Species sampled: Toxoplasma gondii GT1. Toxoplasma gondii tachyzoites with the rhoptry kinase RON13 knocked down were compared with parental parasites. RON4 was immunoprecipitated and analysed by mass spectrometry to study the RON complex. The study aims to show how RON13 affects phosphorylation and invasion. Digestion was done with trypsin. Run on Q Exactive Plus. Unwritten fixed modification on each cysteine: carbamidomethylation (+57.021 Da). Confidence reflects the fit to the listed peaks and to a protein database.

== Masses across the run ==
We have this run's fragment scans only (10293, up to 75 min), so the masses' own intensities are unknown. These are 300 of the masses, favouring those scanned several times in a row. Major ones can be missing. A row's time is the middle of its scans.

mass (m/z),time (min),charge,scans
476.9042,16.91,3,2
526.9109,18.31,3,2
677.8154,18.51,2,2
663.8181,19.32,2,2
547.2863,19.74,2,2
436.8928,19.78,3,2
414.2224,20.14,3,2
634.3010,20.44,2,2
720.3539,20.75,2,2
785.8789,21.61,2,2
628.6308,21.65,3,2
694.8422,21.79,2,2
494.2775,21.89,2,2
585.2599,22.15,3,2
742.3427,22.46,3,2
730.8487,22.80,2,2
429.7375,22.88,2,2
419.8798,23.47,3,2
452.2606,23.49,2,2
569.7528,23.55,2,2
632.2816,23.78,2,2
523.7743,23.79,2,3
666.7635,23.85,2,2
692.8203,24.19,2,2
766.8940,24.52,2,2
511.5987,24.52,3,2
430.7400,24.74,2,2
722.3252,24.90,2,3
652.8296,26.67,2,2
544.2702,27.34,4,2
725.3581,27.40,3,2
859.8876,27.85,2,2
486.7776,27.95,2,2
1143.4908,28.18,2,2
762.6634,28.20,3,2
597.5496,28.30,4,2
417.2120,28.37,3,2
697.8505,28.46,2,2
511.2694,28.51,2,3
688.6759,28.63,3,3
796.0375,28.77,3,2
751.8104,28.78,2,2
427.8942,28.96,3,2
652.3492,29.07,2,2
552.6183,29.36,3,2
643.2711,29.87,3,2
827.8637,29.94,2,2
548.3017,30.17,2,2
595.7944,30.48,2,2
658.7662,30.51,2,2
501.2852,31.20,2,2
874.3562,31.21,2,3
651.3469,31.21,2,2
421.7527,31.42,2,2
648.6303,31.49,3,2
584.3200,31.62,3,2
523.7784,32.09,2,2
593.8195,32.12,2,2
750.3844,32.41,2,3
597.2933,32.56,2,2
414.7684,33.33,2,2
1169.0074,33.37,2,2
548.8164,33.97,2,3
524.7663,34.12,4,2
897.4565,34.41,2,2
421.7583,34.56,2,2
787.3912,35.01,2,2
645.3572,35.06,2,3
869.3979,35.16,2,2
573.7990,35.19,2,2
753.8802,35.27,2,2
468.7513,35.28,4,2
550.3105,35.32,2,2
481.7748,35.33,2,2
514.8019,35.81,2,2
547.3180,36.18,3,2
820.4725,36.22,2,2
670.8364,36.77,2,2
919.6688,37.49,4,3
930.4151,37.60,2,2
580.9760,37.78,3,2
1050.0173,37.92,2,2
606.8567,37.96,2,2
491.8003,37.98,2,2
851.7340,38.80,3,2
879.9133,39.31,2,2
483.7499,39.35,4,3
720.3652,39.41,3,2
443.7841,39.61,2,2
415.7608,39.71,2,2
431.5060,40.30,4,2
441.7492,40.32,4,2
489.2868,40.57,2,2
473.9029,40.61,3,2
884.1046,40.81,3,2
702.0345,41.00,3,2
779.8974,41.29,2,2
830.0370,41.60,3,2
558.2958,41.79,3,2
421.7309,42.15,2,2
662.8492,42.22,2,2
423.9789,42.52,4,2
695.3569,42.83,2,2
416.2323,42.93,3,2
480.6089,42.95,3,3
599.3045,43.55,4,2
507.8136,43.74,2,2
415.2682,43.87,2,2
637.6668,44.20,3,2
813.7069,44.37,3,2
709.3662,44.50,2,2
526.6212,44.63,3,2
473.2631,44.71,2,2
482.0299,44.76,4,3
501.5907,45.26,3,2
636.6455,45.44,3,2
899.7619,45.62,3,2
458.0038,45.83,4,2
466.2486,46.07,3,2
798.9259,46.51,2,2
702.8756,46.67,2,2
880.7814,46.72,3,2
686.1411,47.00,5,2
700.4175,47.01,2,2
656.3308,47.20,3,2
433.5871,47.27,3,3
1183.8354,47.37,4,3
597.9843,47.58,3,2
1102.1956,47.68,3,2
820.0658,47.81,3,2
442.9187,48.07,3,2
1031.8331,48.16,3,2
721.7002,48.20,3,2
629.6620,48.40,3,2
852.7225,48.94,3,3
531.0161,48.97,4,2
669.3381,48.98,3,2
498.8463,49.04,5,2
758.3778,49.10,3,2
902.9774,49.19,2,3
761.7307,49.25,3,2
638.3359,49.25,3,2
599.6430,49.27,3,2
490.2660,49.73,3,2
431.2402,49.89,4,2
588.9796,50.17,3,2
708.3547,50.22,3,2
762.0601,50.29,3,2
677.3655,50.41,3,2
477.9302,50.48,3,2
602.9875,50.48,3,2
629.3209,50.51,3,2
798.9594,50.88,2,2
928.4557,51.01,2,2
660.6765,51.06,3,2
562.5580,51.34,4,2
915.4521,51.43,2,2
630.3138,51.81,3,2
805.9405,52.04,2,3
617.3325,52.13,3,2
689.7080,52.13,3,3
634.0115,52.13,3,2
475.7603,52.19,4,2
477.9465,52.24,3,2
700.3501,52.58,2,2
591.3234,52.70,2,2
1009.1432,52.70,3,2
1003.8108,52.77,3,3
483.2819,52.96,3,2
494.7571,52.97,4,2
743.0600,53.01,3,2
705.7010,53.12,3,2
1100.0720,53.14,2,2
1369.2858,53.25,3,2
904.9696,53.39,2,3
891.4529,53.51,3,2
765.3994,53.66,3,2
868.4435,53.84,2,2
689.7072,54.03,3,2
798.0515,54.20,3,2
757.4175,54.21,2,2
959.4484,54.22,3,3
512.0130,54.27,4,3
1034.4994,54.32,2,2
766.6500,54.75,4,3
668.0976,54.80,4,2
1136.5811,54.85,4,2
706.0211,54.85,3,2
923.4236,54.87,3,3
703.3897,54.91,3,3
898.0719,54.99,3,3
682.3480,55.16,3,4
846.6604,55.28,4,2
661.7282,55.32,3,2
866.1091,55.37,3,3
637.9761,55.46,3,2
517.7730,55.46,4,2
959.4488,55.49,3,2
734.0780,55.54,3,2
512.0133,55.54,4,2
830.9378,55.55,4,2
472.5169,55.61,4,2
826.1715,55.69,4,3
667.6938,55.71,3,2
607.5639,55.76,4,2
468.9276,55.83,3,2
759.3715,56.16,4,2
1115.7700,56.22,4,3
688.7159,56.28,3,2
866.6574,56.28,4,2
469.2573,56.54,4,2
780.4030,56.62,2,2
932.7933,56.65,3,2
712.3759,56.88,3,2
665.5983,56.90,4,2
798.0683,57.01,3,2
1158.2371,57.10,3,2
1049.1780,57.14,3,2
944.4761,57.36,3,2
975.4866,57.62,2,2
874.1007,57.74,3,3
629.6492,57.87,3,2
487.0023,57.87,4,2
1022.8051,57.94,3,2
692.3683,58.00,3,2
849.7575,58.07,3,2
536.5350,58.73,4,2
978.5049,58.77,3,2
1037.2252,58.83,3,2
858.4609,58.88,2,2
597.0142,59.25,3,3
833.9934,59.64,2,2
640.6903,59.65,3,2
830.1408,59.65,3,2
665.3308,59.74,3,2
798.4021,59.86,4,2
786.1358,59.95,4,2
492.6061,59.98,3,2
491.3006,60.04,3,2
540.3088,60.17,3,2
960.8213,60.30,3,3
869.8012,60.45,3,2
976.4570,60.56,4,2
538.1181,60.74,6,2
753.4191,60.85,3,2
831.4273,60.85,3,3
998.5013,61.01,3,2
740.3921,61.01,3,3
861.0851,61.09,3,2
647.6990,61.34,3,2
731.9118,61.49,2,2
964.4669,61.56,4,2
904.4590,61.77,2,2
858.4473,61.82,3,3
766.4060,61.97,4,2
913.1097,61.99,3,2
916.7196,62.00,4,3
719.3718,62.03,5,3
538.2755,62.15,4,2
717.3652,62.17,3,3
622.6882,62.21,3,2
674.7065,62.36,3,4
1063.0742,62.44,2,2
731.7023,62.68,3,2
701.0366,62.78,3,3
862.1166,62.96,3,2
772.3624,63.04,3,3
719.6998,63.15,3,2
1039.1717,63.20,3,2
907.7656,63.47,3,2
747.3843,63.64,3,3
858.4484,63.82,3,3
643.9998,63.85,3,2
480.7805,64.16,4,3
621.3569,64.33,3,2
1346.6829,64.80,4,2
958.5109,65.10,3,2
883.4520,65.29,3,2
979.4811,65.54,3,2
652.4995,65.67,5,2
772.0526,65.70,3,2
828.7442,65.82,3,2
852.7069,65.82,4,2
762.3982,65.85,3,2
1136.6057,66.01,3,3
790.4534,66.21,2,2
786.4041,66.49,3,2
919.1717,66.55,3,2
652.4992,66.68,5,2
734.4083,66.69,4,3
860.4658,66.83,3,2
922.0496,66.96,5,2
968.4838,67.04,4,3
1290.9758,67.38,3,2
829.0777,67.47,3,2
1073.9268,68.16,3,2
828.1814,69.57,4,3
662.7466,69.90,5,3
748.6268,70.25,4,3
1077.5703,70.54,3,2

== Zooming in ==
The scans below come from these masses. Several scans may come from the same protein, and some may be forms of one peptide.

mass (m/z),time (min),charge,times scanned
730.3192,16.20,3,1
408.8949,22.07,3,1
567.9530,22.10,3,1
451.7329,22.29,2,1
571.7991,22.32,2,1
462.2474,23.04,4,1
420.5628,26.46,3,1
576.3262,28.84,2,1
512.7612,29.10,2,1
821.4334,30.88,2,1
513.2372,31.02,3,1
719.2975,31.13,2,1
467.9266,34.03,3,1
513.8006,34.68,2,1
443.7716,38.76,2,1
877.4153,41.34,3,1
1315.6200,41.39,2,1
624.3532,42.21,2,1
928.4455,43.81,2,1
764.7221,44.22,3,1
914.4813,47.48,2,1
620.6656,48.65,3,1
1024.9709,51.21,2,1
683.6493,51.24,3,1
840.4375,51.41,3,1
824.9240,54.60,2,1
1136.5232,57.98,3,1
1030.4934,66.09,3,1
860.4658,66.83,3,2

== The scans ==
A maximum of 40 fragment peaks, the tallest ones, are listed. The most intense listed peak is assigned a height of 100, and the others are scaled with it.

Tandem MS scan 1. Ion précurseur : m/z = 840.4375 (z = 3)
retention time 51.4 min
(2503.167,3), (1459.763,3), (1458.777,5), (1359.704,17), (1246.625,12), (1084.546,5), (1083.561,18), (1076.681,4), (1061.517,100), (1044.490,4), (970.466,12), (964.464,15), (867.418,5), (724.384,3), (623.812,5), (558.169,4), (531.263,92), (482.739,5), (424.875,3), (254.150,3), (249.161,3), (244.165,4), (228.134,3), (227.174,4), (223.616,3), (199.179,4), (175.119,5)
Top candidate: AGVANVGTHYIYLVPPNCSLFAR (90%)
Source protein: SPOC domain-containing protein (TGGT1_224720, S7WCB9)
Marked peaks:
- 175.119: y1
- 228.134: b3
- 482.739: y8++
- 531.263: y9++
- 623.812: b12++
- 867.418: y7
- 964.464: y8
- 970.466: b10
- 1044.490: y9-NH3
- 1061.517: y9
- 1083.561: b11
- 1246.625: b12
- 1359.704: b13
- 1458.777: b14

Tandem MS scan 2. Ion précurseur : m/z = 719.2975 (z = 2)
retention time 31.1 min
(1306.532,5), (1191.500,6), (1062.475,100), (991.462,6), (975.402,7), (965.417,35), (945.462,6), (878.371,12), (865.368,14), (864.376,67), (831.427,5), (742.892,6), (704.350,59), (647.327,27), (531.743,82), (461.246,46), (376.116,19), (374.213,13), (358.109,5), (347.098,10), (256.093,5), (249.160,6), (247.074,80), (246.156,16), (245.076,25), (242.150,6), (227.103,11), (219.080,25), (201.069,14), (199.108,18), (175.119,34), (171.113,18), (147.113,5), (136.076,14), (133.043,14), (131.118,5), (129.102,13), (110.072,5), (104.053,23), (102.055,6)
Top candidate: MDEPTCGWSQAR (99%)
Source protein: Putative elongation factor Tu (TGGT1_320570, S7UJX2)
Marked peaks:
- 102.055: imm. E
- 104.053: imm. M
- 133.043: imm. C(cam)
- 171.113: internal-PT-CO
- 175.119: y1
- 199.108: internal-PT
- 219.080: a2
- 227.103: internal-EP
- 245.076: internal-DE
- 246.156: y2
- 247.074: b2
- 358.109: b3-H2O
- 374.213: y3
- 376.116: b3
- 461.246: y4
- 531.743: y9++
- 647.327: y5
- 704.350: y6
- 864.376: y7
- 965.417: y8
- 1062.475: y9
- 1306.532: y11

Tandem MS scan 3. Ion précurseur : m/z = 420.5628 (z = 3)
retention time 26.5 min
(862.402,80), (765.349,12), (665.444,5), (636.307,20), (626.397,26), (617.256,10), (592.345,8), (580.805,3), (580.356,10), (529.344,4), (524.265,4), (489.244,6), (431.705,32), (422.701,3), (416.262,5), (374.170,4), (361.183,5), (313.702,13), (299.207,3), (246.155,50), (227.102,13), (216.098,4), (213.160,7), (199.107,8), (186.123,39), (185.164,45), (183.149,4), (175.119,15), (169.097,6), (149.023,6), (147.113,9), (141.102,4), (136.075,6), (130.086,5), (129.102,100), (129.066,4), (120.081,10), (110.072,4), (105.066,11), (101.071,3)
Top candidate: VLGKPEFQDAR (99%)
Source protein: Serine/threonine-protein kinase ROP17 (rop17, Q2PAY3)
Marked peaks:
- 101.071: imm. Q
- 120.081: imm. F
- 175.119: y1
- 185.164: a2
- 186.123: internal-GK
- 199.107: internal-PE-CO
- 213.160: b2
- 227.102: internal-PE
- 246.155: y2
- 299.207: internal-LGK
- 361.183: y3
- 374.170: y6-H2O++
- 422.701: y7-H2O++
- 431.705: y7++
- 489.244: y4
- 524.265: y9++
- 580.805: y10++
- 617.256: internal-PEFQD
- 636.307: y5
- 765.349: y6
- 862.402: y7

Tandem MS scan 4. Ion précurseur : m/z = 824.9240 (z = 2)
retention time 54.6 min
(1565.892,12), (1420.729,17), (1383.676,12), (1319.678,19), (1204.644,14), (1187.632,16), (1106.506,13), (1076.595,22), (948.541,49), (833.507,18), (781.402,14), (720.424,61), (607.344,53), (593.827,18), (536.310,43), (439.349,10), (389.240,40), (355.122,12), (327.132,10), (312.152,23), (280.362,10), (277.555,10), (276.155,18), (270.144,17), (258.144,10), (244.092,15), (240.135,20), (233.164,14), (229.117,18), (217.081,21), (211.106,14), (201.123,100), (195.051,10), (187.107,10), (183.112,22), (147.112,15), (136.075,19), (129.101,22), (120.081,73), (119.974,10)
Top candidate: EVTDQQDILAFLEK (99%)
Source protein: High-temperature-induced dauer-formation protein (TGGT1_235490, S7URK2)
Marked peaks:
- 120.081: imm. F
- 129.101: y1-H2O
- 147.112: y1
- 201.123: a2
- 211.106: b2-H2O
- 217.081: internal-TD
- 229.117: b2
- 244.092: internal-DQ
- 258.144: y2-H2O
- 276.155: y2
- 312.152: b3-H2O
- 389.240: y3
- 536.310: y4
- 593.827: y10-H2O++
- 607.344: y5
- 720.424: y6
- 833.507: y7
- 948.541: y8
- 1076.595: y9
- 1187.632: y10-NH3
- 1204.644: y10
- 1319.678: y11
- 1420.729: y12

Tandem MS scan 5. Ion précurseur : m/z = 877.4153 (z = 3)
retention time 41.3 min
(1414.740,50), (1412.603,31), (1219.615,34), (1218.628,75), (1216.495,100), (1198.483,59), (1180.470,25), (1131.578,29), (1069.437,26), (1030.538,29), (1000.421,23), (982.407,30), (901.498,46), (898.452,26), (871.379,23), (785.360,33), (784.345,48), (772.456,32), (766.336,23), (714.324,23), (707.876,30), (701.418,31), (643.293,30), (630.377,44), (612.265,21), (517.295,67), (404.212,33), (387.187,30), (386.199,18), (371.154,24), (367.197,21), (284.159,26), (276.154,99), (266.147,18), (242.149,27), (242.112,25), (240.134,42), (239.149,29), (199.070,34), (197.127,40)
Top candidate: GPSPASDTASESEPVSTEEAALLQKE (98%)
Source protein: Serine/threonine-protein kinase ROP17 (rop17, Q2PAY3)
Marked peaks:
- 197.127: internal-PV
- 242.112: b3
- 242.149: internal-LQ
- 266.147: internal-PVS-H2O
- 276.154: y2
- 284.159: internal-PVS
- 371.154: internal-PASD
- 386.199: y3-H2O
- 387.187: y3-NH3
- 404.212: y3
- 517.295: y4
- 612.265: b7
- 630.377: y5
- 643.293: internal-PVSTEE
- 701.418: y6
- 707.876: y13++
- 766.336: b9-H2O
- 772.456: y7
- 784.345: b9
- 871.379: b10
- 901.498: y8
- 982.407: b11-H2O
- 1000.421: b11
- 1030.538: y9
- 1069.437: b12-H2O
- 1131.578: y10
- 1198.483: b13-H2O
- 1216.495: b13
- 1218.628: y11
- 1412.603: b15
- 1414.740: y13

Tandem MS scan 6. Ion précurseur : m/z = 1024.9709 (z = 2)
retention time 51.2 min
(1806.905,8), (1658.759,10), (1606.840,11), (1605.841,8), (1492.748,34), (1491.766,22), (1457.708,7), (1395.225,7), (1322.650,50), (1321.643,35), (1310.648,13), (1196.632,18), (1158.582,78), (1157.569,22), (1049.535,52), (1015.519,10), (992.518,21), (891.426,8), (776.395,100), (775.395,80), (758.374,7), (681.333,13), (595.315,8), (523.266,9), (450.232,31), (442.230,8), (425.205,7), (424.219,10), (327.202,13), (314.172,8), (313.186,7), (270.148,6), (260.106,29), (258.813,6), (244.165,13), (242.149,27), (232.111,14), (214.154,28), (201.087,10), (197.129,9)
Top candidate: CVMSNFNFGPTLGTGSFGR (90%)
Source protein: AGC kinase (TGGT1_226030, A0A125YVN2)
Marked peaks:
- 232.111: a2
- 260.106: b2
- 523.266: y5
- 681.333: y7
- 776.395: y8-H2O
- 992.518: y10
- 1049.535: y11
- 1310.648: y13
- 1457.708: y14

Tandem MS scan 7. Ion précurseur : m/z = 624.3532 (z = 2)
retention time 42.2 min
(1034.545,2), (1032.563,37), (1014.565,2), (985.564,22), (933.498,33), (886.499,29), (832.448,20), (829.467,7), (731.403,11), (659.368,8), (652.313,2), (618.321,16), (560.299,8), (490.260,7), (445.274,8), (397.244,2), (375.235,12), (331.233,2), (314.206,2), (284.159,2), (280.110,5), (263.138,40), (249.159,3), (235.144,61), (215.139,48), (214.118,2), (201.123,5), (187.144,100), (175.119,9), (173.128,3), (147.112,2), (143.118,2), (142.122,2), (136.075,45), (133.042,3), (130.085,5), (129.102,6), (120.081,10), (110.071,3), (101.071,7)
Top candidate: VYVGGLVDNLAK (99%)
Source protein: Splicing factor, CC1 family protein (TGGT1_312530, S7W8F0)
Marked peaks:
- 129.102: y1-H2O
- 130.085: y1-NH3
- 136.075: imm. Y
- 147.112: y1
- 201.123: y2-NH3
- 214.118: internal-VGG
- 235.144: a2
- 263.138: b2
- 314.206: y3-NH3
- 331.233: y3
- 445.274: y4
- 560.299: y5
- 659.368: y6
- 829.467: y8
- 886.499: y9
- 985.564: y10

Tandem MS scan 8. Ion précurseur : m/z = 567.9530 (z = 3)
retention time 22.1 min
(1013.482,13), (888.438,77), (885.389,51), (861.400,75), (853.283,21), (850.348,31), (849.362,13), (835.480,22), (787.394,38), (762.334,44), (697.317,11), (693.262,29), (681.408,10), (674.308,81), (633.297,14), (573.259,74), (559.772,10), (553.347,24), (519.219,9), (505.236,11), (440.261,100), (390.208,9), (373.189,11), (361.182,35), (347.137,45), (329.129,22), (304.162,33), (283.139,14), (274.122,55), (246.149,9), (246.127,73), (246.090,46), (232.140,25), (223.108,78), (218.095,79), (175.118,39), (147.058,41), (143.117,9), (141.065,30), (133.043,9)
Top candidate: QQGASHSGNPGQLPAPR (90%)
Source protein: Uncharacterized protein (TGGT1_230180, S7WIN8)
Marked peaks:
- 175.118: y1
- 440.261: y4
- 553.347: y5
- 681.408: y6
- 787.394: y16++
- 835.480: y8
- 849.362: b9-H2O
- 850.348: b9-NH3

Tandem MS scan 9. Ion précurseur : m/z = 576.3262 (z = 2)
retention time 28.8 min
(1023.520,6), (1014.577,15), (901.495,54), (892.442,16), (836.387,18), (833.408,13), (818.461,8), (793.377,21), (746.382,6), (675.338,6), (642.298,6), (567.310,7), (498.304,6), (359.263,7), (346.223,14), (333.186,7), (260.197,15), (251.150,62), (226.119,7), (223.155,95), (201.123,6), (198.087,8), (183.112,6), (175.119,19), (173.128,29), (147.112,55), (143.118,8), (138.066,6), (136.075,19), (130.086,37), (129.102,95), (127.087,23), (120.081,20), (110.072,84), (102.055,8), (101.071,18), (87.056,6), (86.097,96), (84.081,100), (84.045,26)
Top candidate: HILQEGDVIK (99%)
Source protein: FHA domain-containing protein (TGGT1_202840, S7UVL8)
Marked peaks:
- 84.045: imm. E-H2O
- 84.081: imm. K-NH3
- 86.097: imm. L/I
- 101.071: imm. Q
- 102.055: imm. E
- 110.072: imm. H
- 129.102: y1-H2O
- 130.086: y1-NH3
- 147.112: y1
- 223.155: a2
- 251.150: b2
- 260.197: y2
- 346.223: b3-H2O
- 359.263: y3
- 567.310: precursor-H2O++
- 793.377: b7
- 892.442: b8
- 901.495: y8
- 1014.577: y9

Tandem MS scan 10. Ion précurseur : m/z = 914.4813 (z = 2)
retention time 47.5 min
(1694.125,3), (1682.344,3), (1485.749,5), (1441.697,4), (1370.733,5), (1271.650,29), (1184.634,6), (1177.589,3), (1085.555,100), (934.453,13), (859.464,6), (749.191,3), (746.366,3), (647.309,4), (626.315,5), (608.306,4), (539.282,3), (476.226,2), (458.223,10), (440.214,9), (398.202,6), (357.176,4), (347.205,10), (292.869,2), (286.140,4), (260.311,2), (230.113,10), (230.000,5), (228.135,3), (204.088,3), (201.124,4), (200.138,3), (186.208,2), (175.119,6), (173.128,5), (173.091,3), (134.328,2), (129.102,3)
Top candidate: TAGLDVSVPELVANDTAR (90%)
Source protein: SCP family extracellular subfamily protein (TGGT1_239890, A0A125YJB5)
Marked peaks:
- 173.091: b2
- 175.119: y1
- 230.113: b3
- 286.140: internal-GLD
- 347.205: y3
- 357.176: internal-AGLD
- 440.214: b5-H2O
- 458.223: b5
- 539.282: b6-H2O
- 626.315: b7-H2O
- 647.309: y6
- 746.366: y7
- 859.464: y8
- 1085.555: y10
- 1184.634: y11
- 1271.650: y12
- 1370.733: y13
- 1485.749: y14

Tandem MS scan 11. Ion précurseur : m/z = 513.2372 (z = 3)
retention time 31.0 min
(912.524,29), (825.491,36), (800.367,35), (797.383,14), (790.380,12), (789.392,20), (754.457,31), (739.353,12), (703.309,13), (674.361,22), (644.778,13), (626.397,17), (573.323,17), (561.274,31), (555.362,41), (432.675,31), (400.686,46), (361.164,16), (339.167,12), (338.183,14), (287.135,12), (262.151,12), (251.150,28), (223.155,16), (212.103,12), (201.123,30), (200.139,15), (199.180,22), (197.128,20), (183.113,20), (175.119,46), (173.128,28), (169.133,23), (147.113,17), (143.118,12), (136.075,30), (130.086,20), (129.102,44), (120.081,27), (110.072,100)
Top candidate: HLSNCHDIWAER (99%)
Source protein: Adenylosuccinate synthetase (TGGT1_279450, S7UHS9)
Marked peaks:
- 110.072: imm. H
- 175.119: y1
- 223.155: a2
- 251.150: b2
- 287.135: y2-NH3
- 338.183: b3
- 432.675: b7++
- 561.274: y4
- 674.361: y5
- 789.392: y6

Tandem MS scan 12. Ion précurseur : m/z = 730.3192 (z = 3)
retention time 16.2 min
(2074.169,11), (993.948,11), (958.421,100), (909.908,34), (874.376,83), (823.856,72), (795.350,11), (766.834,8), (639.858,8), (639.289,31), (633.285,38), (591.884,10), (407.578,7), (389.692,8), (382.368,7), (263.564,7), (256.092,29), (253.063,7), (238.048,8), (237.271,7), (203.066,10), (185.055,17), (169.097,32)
Top candidate: DSAPATGGASADRDQNGGQEER (90%)
Source protein: FHA domain-containing protein (TGGT1_202840, S7UVL8)
Marked peaks:
- 169.097: internal-AP
- 185.055: b2-H2O
- 203.066: b2
- 256.092: b3-H2O
- 639.289: y19+++
- 766.834: y14++
- 795.350: y15++
- 823.856: y16++
- 874.376: y17++
- 909.908: y18++
- 958.421: y19++
- 993.948: y20++

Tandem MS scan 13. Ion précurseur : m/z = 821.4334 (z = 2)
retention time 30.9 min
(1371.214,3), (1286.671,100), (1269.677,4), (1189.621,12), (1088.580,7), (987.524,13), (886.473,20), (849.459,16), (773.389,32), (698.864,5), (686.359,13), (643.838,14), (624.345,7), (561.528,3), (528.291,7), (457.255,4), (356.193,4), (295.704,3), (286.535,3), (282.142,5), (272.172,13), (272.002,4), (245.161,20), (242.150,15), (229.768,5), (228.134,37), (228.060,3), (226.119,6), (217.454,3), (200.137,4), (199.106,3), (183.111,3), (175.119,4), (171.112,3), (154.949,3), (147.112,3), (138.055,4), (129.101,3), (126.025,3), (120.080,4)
Top candidate: GGLQPTTTLSGTAGQPR (99%)
Source protein: Uncharacterized protein (TGGT1_230180, S7WIN8)
Marked peaks:
- 171.112: internal-GL
- 175.119: y1
- 199.106: internal-PT
- 200.137: a3
- 226.119: internal-QP
- 228.134: b3
- 242.150: internal-LQ
- 272.172: y2
- 356.193: b4
- 457.255: y4
- 528.291: y5
- 643.838: y13++
- 686.359: y7
- 698.864: y14-H2O++
- 773.389: y8
- 886.473: y9
- 987.524: y10
- 1088.580: y11
- 1189.621: y12
- 1286.671: y13

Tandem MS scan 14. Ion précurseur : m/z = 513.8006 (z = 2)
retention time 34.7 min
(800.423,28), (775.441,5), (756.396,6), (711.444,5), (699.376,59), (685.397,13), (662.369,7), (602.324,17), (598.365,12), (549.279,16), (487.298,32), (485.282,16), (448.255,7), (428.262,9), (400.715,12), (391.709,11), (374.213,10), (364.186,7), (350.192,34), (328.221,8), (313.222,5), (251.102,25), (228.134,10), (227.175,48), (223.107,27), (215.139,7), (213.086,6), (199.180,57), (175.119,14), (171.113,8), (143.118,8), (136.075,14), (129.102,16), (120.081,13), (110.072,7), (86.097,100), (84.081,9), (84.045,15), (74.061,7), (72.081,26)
Top candidate: LLTPDLAQR (99%)
Source protein: AGC kinase (TGGT1_226030, A0A125YVN2)
Marked peaks:
- 74.061: imm. T
- 84.045: imm. Q-NH3
- 86.097: imm. L/I
- 175.119: y1
- 199.180: a2
- 213.086: internal-PD
- 215.139: internal-LT
- 227.175: b2
- 328.221: b3
- 350.192: y6++
- 374.213: y3
- 391.709: y7-H2O++
- 400.715: y7++
- 448.255: y8-H2O++
- 487.298: y4
- 602.324: y5
- 699.376: y6
- 800.423: y7

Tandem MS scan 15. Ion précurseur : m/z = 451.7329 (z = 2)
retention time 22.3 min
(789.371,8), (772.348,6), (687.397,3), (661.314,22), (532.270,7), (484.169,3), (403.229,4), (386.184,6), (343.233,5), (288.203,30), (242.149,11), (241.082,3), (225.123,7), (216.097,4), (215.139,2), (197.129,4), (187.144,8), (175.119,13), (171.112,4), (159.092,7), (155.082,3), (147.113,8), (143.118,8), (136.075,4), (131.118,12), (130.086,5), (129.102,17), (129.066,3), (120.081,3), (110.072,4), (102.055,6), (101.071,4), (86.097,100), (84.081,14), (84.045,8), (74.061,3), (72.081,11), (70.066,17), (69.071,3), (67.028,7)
Top candidate: IQEEDLR (99%)
Source protein: Splicing factor, CC1 family protein (TGGT1_312530, S7W8F0)
Marked peaks:
- 84.045: imm. E-H2O
- 86.097: imm. L/I
- 101.071: imm. Q
- 102.055: imm. E
- 175.119: y1
- 225.123: b2-NH3
- 242.149: b2
- 288.203: y2
- 386.184: y6-H2O++
- 403.229: y3
- 532.270: y4
- 661.314: y5
- 772.348: y6-NH3
- 789.371: y6

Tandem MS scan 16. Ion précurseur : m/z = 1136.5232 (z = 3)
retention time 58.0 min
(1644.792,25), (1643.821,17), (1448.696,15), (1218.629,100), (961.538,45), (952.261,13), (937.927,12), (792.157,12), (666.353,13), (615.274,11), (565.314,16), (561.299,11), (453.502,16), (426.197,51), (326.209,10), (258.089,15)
Top candidate: LMGVDEDQLGNGMMLCPVNDPCPVVTSFVGR (60%)
Source protein: Putative elongation factor Tu (TGGT1_320570, S7UJX2), if the peptide is right
Marked peaks:
- 258.089: internal-CP
- 426.197: internal-PVND
- 561.299: y10++
- 565.314: y5
- 666.353: y6
- 961.538: y9
- 1218.629: y11
- 1643.821: y15

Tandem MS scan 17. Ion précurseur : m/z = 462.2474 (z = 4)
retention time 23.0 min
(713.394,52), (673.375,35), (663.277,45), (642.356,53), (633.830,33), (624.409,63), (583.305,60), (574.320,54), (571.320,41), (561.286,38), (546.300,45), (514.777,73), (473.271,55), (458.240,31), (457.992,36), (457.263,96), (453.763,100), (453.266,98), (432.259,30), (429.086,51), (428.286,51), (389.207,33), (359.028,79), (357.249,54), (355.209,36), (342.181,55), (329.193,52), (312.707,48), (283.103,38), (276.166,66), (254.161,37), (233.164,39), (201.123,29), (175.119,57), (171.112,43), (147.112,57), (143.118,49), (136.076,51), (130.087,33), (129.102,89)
Top candidate: RPTPQTHDARPLAETR (99%)
Source protein: High-temperature-induced dauer-formation protein (TGGT1_235490, S7URK2)
Marked peaks:
- 175.119: y1
- 254.161: b2
- 276.166: y2
- 355.209: b3
- 389.207: y10+++
- 457.263: y8++
- 457.992: precursor-NH3++++
- 458.240: precursor-NH3++++ M+1
- 514.777: y9++
- 571.320: y5-H2O
- 583.305: y10++
- 633.830: y11++

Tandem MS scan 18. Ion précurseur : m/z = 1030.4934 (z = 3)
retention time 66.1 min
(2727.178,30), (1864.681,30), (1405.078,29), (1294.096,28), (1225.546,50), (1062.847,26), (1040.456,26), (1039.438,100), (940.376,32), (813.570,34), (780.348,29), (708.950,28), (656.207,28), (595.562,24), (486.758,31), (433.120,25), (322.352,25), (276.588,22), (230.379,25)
Top candidate: VATAGNAPYTANLFCSLLSVVCSTDTSNR (60%)
Source protein: High-temperature-induced dauer-formation protein (TGGT1_235490, S7URK2), if the peptide is right
Marked peaks:
- 780.348: y7
- 940.376: y8
- 1039.438: y9
- 1225.546: y11

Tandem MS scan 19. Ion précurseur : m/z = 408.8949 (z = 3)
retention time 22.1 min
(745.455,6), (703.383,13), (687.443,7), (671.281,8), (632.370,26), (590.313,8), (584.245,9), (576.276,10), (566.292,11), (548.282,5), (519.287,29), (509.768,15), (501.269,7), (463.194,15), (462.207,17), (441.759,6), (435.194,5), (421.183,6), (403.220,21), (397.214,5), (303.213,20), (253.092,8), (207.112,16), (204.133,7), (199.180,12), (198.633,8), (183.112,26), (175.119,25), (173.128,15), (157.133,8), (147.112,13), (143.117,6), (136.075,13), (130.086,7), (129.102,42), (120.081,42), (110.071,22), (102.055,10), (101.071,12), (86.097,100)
Top candidate: QVDHILSEKR (99%)
Source protein: AGC kinase (TGGT1_226030, A0A125YVN2)
Marked peaks:
- 86.097: imm. L/I
- 101.071: a1
- 102.055: imm. E
- 110.071: imm. H
- 175.119: y1
- 253.092: internal-DH
- 303.213: y2
- 397.214: b7++
- 403.220: precursor-NH3+++
- 441.759: y7++
- 462.207: b4-H2O
- 463.194: b4-NH3
- 519.287: y4
- 576.276: b5-NH3
- 632.370: y5
- 745.455: y6

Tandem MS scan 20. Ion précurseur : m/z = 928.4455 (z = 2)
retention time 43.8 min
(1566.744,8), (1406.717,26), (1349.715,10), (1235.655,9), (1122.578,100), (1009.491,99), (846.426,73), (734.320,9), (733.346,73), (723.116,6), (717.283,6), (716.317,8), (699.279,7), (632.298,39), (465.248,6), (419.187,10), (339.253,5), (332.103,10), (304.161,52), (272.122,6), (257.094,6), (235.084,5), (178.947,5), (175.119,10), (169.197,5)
Top candidate: STTCGNILYLTGGVDER (99%)
Source protein: Putative elongation factor Tu (TGGT1_320570, S7UJX2)
Marked peaks:
- 175.119: y1
- 272.122: b3-H2O
- 304.161: y2
- 332.103: internal-CGN
- 419.187: y3
- 632.298: y6
- 717.283: b7-NH3
- 733.346: y7
- 734.320: b7
- 846.426: y8
- 1009.491: y9
- 1122.578: y10
- 1235.655: y11
- 1349.715: y12
- 1406.717: y13
- 1566.744: y14

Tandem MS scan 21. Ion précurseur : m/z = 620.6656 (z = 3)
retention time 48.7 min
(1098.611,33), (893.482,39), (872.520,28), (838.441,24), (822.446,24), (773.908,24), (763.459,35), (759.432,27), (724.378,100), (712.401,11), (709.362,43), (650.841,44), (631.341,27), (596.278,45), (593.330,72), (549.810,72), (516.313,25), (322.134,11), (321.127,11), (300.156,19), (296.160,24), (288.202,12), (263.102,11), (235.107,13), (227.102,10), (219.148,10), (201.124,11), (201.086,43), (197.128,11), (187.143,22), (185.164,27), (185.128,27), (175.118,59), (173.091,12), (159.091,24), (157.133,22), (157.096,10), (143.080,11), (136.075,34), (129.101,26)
Top candidate: EALVFDSPELKDVIER (99%)
Source protein: Putative eukaryotic initiation factor-5 (TGGT1_244650, S7VTS5)
Marked peaks:
- 157.133: internal-AL-CO
- 173.091: a2
- 175.118: y1
- 185.128: internal-AL
- 201.086: b2
- 227.102: internal-PE
- 235.107: internal-FD-CO
- 263.102: internal-FD
- 296.160: b3-H2O
- 516.313: y4
- 549.810: y9++
- 593.330: y10++
- 631.341: y5
- 650.841: y11++
- 724.378: y12++
- 759.432: y6
- 773.908: y13++
- 872.520: y7
- 1098.611: y9

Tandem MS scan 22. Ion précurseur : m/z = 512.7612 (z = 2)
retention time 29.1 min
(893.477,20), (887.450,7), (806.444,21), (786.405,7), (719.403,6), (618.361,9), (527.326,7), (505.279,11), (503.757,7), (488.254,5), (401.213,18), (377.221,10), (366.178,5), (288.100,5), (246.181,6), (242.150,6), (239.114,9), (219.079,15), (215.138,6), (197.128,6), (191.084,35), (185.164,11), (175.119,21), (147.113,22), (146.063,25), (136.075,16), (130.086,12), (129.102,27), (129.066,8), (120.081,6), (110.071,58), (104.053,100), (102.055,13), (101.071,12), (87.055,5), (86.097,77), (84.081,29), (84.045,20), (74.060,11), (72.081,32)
Top candidate: MSSTIQMVK (99%)
Source protein: Serine/threonine-protein kinase ROP17 (rop17, Q2PAY3)
Marked peaks:
- 72.081: imm. V
- 74.060: imm. T
- 84.045: imm. Q-NH3
- 84.081: imm. K-NH3
- 86.097: imm. L/I
- 101.071: imm. Q
- 104.053: imm. M
- 129.102: y1-H2O
- 130.086: y1-NH3
- 147.113: y1
- 191.084: a2
- 197.128: internal-TI-H2O
- 215.138: internal-TI
- 219.079: b2
- 242.150: internal-IQ
- 246.181: y2
- 288.100: b3-H2O
- 377.221: y3
- 488.254: y4-NH3
- 503.757: precursor-H2O++
- 505.279: y4
- 618.361: y5
- 719.403: y6
- 806.444: y7
- 893.477: y8

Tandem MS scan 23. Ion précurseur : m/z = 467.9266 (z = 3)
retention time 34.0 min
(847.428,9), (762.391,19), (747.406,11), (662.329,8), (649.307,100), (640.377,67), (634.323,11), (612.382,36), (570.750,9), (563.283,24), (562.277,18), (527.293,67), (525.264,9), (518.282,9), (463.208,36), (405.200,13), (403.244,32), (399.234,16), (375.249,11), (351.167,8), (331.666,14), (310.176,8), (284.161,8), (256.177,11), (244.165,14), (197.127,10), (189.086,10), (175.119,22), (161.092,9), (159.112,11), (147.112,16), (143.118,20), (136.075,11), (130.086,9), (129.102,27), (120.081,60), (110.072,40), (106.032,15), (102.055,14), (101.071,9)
Top candidate: RIEQLLSVQCR (99%)
Source protein: Adenylosuccinate synthetase (TGGT1_279450, S7UHS9)
Marked peaks:
- 101.071: imm. Q
- 102.055: imm. E
- 175.119: y1
- 399.234: b3
- 463.208: y3
- 527.293: b4
- 562.277: y4
- 612.382: a5
- 640.377: b5
- 649.307: y5
- 762.391: y6

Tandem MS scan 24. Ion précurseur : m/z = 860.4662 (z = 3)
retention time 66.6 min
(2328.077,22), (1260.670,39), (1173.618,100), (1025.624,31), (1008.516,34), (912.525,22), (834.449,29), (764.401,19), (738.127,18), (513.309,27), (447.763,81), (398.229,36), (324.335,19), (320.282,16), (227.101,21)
Top candidate: RYPPVVTVLYMSPEIATCLITR (60%)
Source protein: Serine/threonine-protein kinase ROP17 (rop17, Q2PAY3), if the peptide is right
Marked peaks:
- 227.101: internal-PE
- 398.229: b7-H2O++
- 447.763: b8-H2O++
- 513.309: b9++
- 834.449: y7
- 912.525: b8
- 1025.624: b9
- 1173.618: y10
- 1260.670: y11

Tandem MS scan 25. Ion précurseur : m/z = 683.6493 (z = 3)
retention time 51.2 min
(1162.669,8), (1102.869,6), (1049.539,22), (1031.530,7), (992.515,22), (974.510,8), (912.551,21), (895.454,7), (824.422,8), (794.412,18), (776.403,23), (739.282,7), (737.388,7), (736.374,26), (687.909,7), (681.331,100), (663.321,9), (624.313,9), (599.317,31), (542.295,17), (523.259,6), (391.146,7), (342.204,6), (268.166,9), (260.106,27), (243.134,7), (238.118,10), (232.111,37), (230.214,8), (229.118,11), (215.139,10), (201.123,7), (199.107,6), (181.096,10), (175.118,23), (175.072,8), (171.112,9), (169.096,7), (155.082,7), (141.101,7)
The same neutral mass as scan 6, in a different charge state and at about the same time. Recurring here: scan 6's b2, y5, y7, y10 and y11.
Top candidate: CVMSNFNFGPTLGTGSFGR (99%)
Source protein: AGC kinase (TGGT1_226030, A0A125YVN2)
Marked peaks:
- 155.082: internal-GP
- 171.112: internal-LG
- 175.118: y1
- 181.096: internal-PT-H2O
- 199.107: internal-PT
- 215.139: internal-TL
- 232.111: a2
- 260.106: b2
- 391.146: b3
- 523.259: y5
- 624.313: y6
- 663.321: y7-H2O
- 681.331: y7
- 739.282: b6
- 776.403: y8-H2O
- 794.412: y8
- 895.454: y9
- 974.510: y10-H2O
- 992.515: y10
- 1031.530: y11-H2O
- 1049.539: y11

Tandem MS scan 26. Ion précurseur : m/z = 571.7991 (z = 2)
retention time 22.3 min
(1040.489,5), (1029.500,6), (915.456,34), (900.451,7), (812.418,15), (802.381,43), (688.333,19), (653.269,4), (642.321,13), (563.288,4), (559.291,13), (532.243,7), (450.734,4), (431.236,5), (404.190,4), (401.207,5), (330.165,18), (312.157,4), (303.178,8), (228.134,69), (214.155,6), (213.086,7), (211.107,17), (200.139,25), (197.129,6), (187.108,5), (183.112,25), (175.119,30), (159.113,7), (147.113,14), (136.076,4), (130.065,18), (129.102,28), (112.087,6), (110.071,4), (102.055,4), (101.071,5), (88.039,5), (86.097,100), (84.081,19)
Top candidate: LNLNEQQQR (99%)
Source protein: FHA domain-containing protein (TGGT1_202840, S7UVL8)
Marked peaks:
- 86.097: imm. L/I
- 101.071: imm. Q
- 102.055: imm. E
- 112.087: imm. R-NH3
- 175.119: y1
- 200.139: a2
- 211.107: b2-NH3
- 228.134: b2
- 303.178: y2
- 431.236: y3
- 559.291: y4
- 563.288: precursor-NH3++
- 688.333: y5
- 802.381: y6
- 915.456: y7
- 1029.500: y8

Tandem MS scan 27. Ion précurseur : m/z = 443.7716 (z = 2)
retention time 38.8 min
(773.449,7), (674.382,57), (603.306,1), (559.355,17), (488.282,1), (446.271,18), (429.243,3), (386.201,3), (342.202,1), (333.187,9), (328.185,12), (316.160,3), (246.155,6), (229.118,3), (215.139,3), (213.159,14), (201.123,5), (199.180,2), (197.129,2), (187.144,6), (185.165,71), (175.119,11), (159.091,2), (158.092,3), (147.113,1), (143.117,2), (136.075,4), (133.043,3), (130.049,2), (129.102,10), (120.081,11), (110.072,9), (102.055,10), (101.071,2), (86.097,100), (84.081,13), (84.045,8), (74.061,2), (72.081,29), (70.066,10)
Top candidate: LVDILSAR (99%)
Source protein: Adenylosuccinate synthetase (TGGT1_279450, S7UHS9)
Marked peaks:
- 72.081: imm. V
- 86.097: imm. L/I
- 158.092: y1-NH3
- 175.119: y1
- 185.165: a2
- 201.123: internal-LS
- 213.159: b2
- 229.118: internal-DI
- 246.155: y2
- 316.160: y3-NH3
- 328.185: b3
- 333.187: y3
- 342.202: internal-DIL
- 429.243: y4-NH3
- 446.271: y4
- 559.355: y5
- 674.382: y6
- 773.449: y7

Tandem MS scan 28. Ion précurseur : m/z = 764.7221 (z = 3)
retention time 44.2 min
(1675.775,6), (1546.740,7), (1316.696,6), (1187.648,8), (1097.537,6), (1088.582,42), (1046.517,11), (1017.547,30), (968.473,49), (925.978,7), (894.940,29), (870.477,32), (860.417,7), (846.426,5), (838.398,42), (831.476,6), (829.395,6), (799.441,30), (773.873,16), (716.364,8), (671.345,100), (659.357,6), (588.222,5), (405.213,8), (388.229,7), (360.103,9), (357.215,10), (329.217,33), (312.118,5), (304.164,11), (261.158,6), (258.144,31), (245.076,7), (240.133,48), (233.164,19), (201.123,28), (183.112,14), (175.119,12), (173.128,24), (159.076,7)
Top candidate: VTGVFIEDDEVAFAKPGENVR (99%)
Source protein: Putative elongation factor Tu (TGGT1_320570, S7UJX2)
Marked peaks:
- 159.076: internal-TG
- 173.128: a2
- 175.119: y1
- 183.112: b2-H2O
- 201.123: b2
- 233.164: internal-FI-CO
- 240.133: b3-H2O
- 245.076: internal-ED
- 258.144: b3
- 261.158: internal-FI
- 304.164: internal-GVF
- 329.217: a4
- 357.215: b4
- 360.103: internal-EDD
- 388.229: y3
- 405.213: internal-TGVF
- 671.345: y6
- 716.364: y13++
- 773.873: y14++
- 799.441: y7
- 829.395: y15-H2O++
- 838.398: y15++
- 870.477: y8
- 894.940: y16++
- 968.473: y17++
- 1017.547: y9
- 1046.517: y19++
- 1088.582: y10
- 1187.648: y11
- 1316.696: y12
- 1546.740: y14
- 1675.775: y15

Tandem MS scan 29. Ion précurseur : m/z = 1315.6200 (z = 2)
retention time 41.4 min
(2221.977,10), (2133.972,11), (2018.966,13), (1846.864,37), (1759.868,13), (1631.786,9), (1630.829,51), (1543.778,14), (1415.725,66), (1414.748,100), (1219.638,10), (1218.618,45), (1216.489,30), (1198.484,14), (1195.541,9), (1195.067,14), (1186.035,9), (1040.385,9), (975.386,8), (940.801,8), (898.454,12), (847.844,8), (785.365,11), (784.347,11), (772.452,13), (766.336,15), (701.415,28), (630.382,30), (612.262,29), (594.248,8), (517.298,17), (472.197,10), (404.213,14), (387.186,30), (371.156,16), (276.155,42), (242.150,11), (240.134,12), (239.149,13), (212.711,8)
Same neutral mass as scan 5, in a different charge state and at about the same time. Recurring here: scan 5's y2, y3, y4, y5, y6, y7, y11 and y13.
Top candidate: GPSPASDTASESEPVSTEEAALLQKE (99%)
Source protein: Serine/threonine-protein kinase ROP17 (rop17, Q2PAY3)
Marked peaks:
- 242.150: internal-LQ
- 276.155: y2
- 371.156: internal-PASD
- 387.186: y3-NH3
- 404.213: y3
- 517.298: y4
- 594.248: b7-H2O
- 612.262: b7
- 630.382: y5
- 701.415: y6
- 766.336: b9-H2O
- 772.452: y7
- 784.347: b9
- 1195.067: y23++
- 1198.484: b13-H2O
- 1216.489: b13
- 1218.618: y11
- 1414.748: y13
- 1543.778: y14
- 1630.829: y15
- 1759.868: y16
- 1846.864: y17
- 2018.966: y19
- 2133.972: y20

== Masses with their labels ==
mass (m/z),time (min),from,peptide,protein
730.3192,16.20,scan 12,DSAPATGGASADRDQNGGQEER,FHA domain-containing protein (S7UVL8)
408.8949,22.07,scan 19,QVDHILSEKR,AGC kinase (A0A125YVN2)
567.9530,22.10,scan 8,QQGASHSGNPGQLPAPR,Uncharacterized protein (S7WIN8)
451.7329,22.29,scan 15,IQEEDLR,"Splicing factor, CC1 family protein (S7W8F0)"
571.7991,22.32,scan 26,LNLNEQQQR,FHA domain-containing protein (S7UVL8)
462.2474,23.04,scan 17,RPTPQTHDARPLAETR,High-temperature-induced dauer-formation protein (S7URK2)
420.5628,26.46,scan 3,VLGKPEFQDAR,rop17
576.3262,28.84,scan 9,HILQEGDVIK,FHA domain-containing protein (S7UVL8)
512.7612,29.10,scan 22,MSSTIQMVK,rop17
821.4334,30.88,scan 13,GGLQPTTTLSGTAGQPR,Uncharacterized protein (S7WIN8)
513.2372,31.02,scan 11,HLSNCHDIWAER,Adenylosuccinate synthetase (S7UHS9)
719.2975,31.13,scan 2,MDEPTCGWSQAR,Putative elongation factor Tu (S7UJX2)
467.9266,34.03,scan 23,RIEQLLSVQCR,Adenylosuccinate synthetase (S7UHS9)
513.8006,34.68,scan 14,LLTPDLAQR,AGC kinase (A0A125YVN2)
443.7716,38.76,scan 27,LVDILSAR,Adenylosuccinate synthetase (S7UHS9)
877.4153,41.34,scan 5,GPSPASDTASESEPVSTEEAALLQKE,rop17
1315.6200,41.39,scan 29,GPSPASDTASESEPVSTEEAALLQKE,rop17
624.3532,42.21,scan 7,VYVGGLVDNLAK,"Splicing factor, CC1 family protein (S7W8F0)"
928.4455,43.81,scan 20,STTCGNILYLTGGVDER,Putative elongation factor Tu (S7UJX2)
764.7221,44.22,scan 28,VTGVFIEDDEVAFAKPGENVR,Putative elongation factor Tu (S7UJX2)
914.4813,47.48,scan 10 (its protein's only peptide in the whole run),TAGLDVSVPELVANDTAR,SCP family extracellular subfamily protein (A0A125YJB5) (rests on one peptide)
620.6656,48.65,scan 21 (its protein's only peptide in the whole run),EALVFDSPELKDVIER,Putative eukaryotic initiation factor-5 (S7VTS5) (rests on one peptide)
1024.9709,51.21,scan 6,CVMSNFNFGPTLGTGSFGR,AGC kinase (A0A125YVN2)
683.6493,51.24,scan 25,CVMSNFNFGPTLGTGSFGR,AGC kinase (A0A125YVN2)
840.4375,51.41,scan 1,AGVANVGTHYIYLVPPNCSLFAR,SPOC domain-containing protein (S7WCB9)
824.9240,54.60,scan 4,EVTDQQDILAFLEK,High-temperature-induced dauer-formation protein (S7URK2)
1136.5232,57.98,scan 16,LMGVDEDQLGNGMMLCPVNDPCPVVTSFVGR (uncertain),"Putative elongation factor Tu (S7UJX2), if the peptide is right"
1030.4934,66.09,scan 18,VATAGNAPYTANLFCSLLSVVCSTDTSNR (uncertain),"High-temperature-induced dauer-formation protein (S7URK2), if the peptide is right"
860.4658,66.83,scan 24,RYPPVVTVLYMSPEIATCLITR (uncertain),"rop17, if the peptide is right"

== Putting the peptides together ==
- Scans 2, 20 and 28: 3 peptides of Putative elongation factor Tu (TGGT1_320570, S7UJX2). These scans cover residues 163-179, 297-308 and 429-449 of its 586 residues. Scan 16 may belong here too.
- Scans 3, 5, 22 and 29: 3 peptides of Serine/threonine-protein kinase ROP17 (rop17, Q2PAY3). These scans cover residues 365-375, 414-422 and 583-608 of its 608 residues. Scan 24 may belong here too.
- Scans 4 and 17: 2 peptides of High-temperature-induced dauer-formation protein (TGGT1_235490, S7URK2). These scans cover residues 521-536 and 852-865 of its 923 residues. Scan 18 may belong here too.
- Scans 6, 14, 19 and 25: 3 peptides of AGC kinase (TGGT1_226030, A0A125YVN2). These scans cover residues 29-47, 77-86 and 265-273 of its 343 residues.
- Scans 7 and 15: 2 peptides of Splicing factor, CC1 family protein (TGGT1_312530, S7W8F0). These scans cover residues 326-344 of its 633 residues.
- Scans 8 and 13: 2 peptides of Uncharacterized protein (TGGT1_230180, S7WIN8). These scans cover residues 168-201 of its 542 residues.
- Scans 9, 12 and 26: 3 peptides of FHA domain-containing protein (TGGT1_202840, S7UVL8). These scans cover residues 113-134, 233-242 and 338-346 of its 1042 residues.
- Scans 11, 23 and 27: 3 peptides of Adenylosuccinate synthetase (TGGT1_279450, S7UHS9). These scans cover residues 13-24, 51-58 and 433-443 of its 460 residues.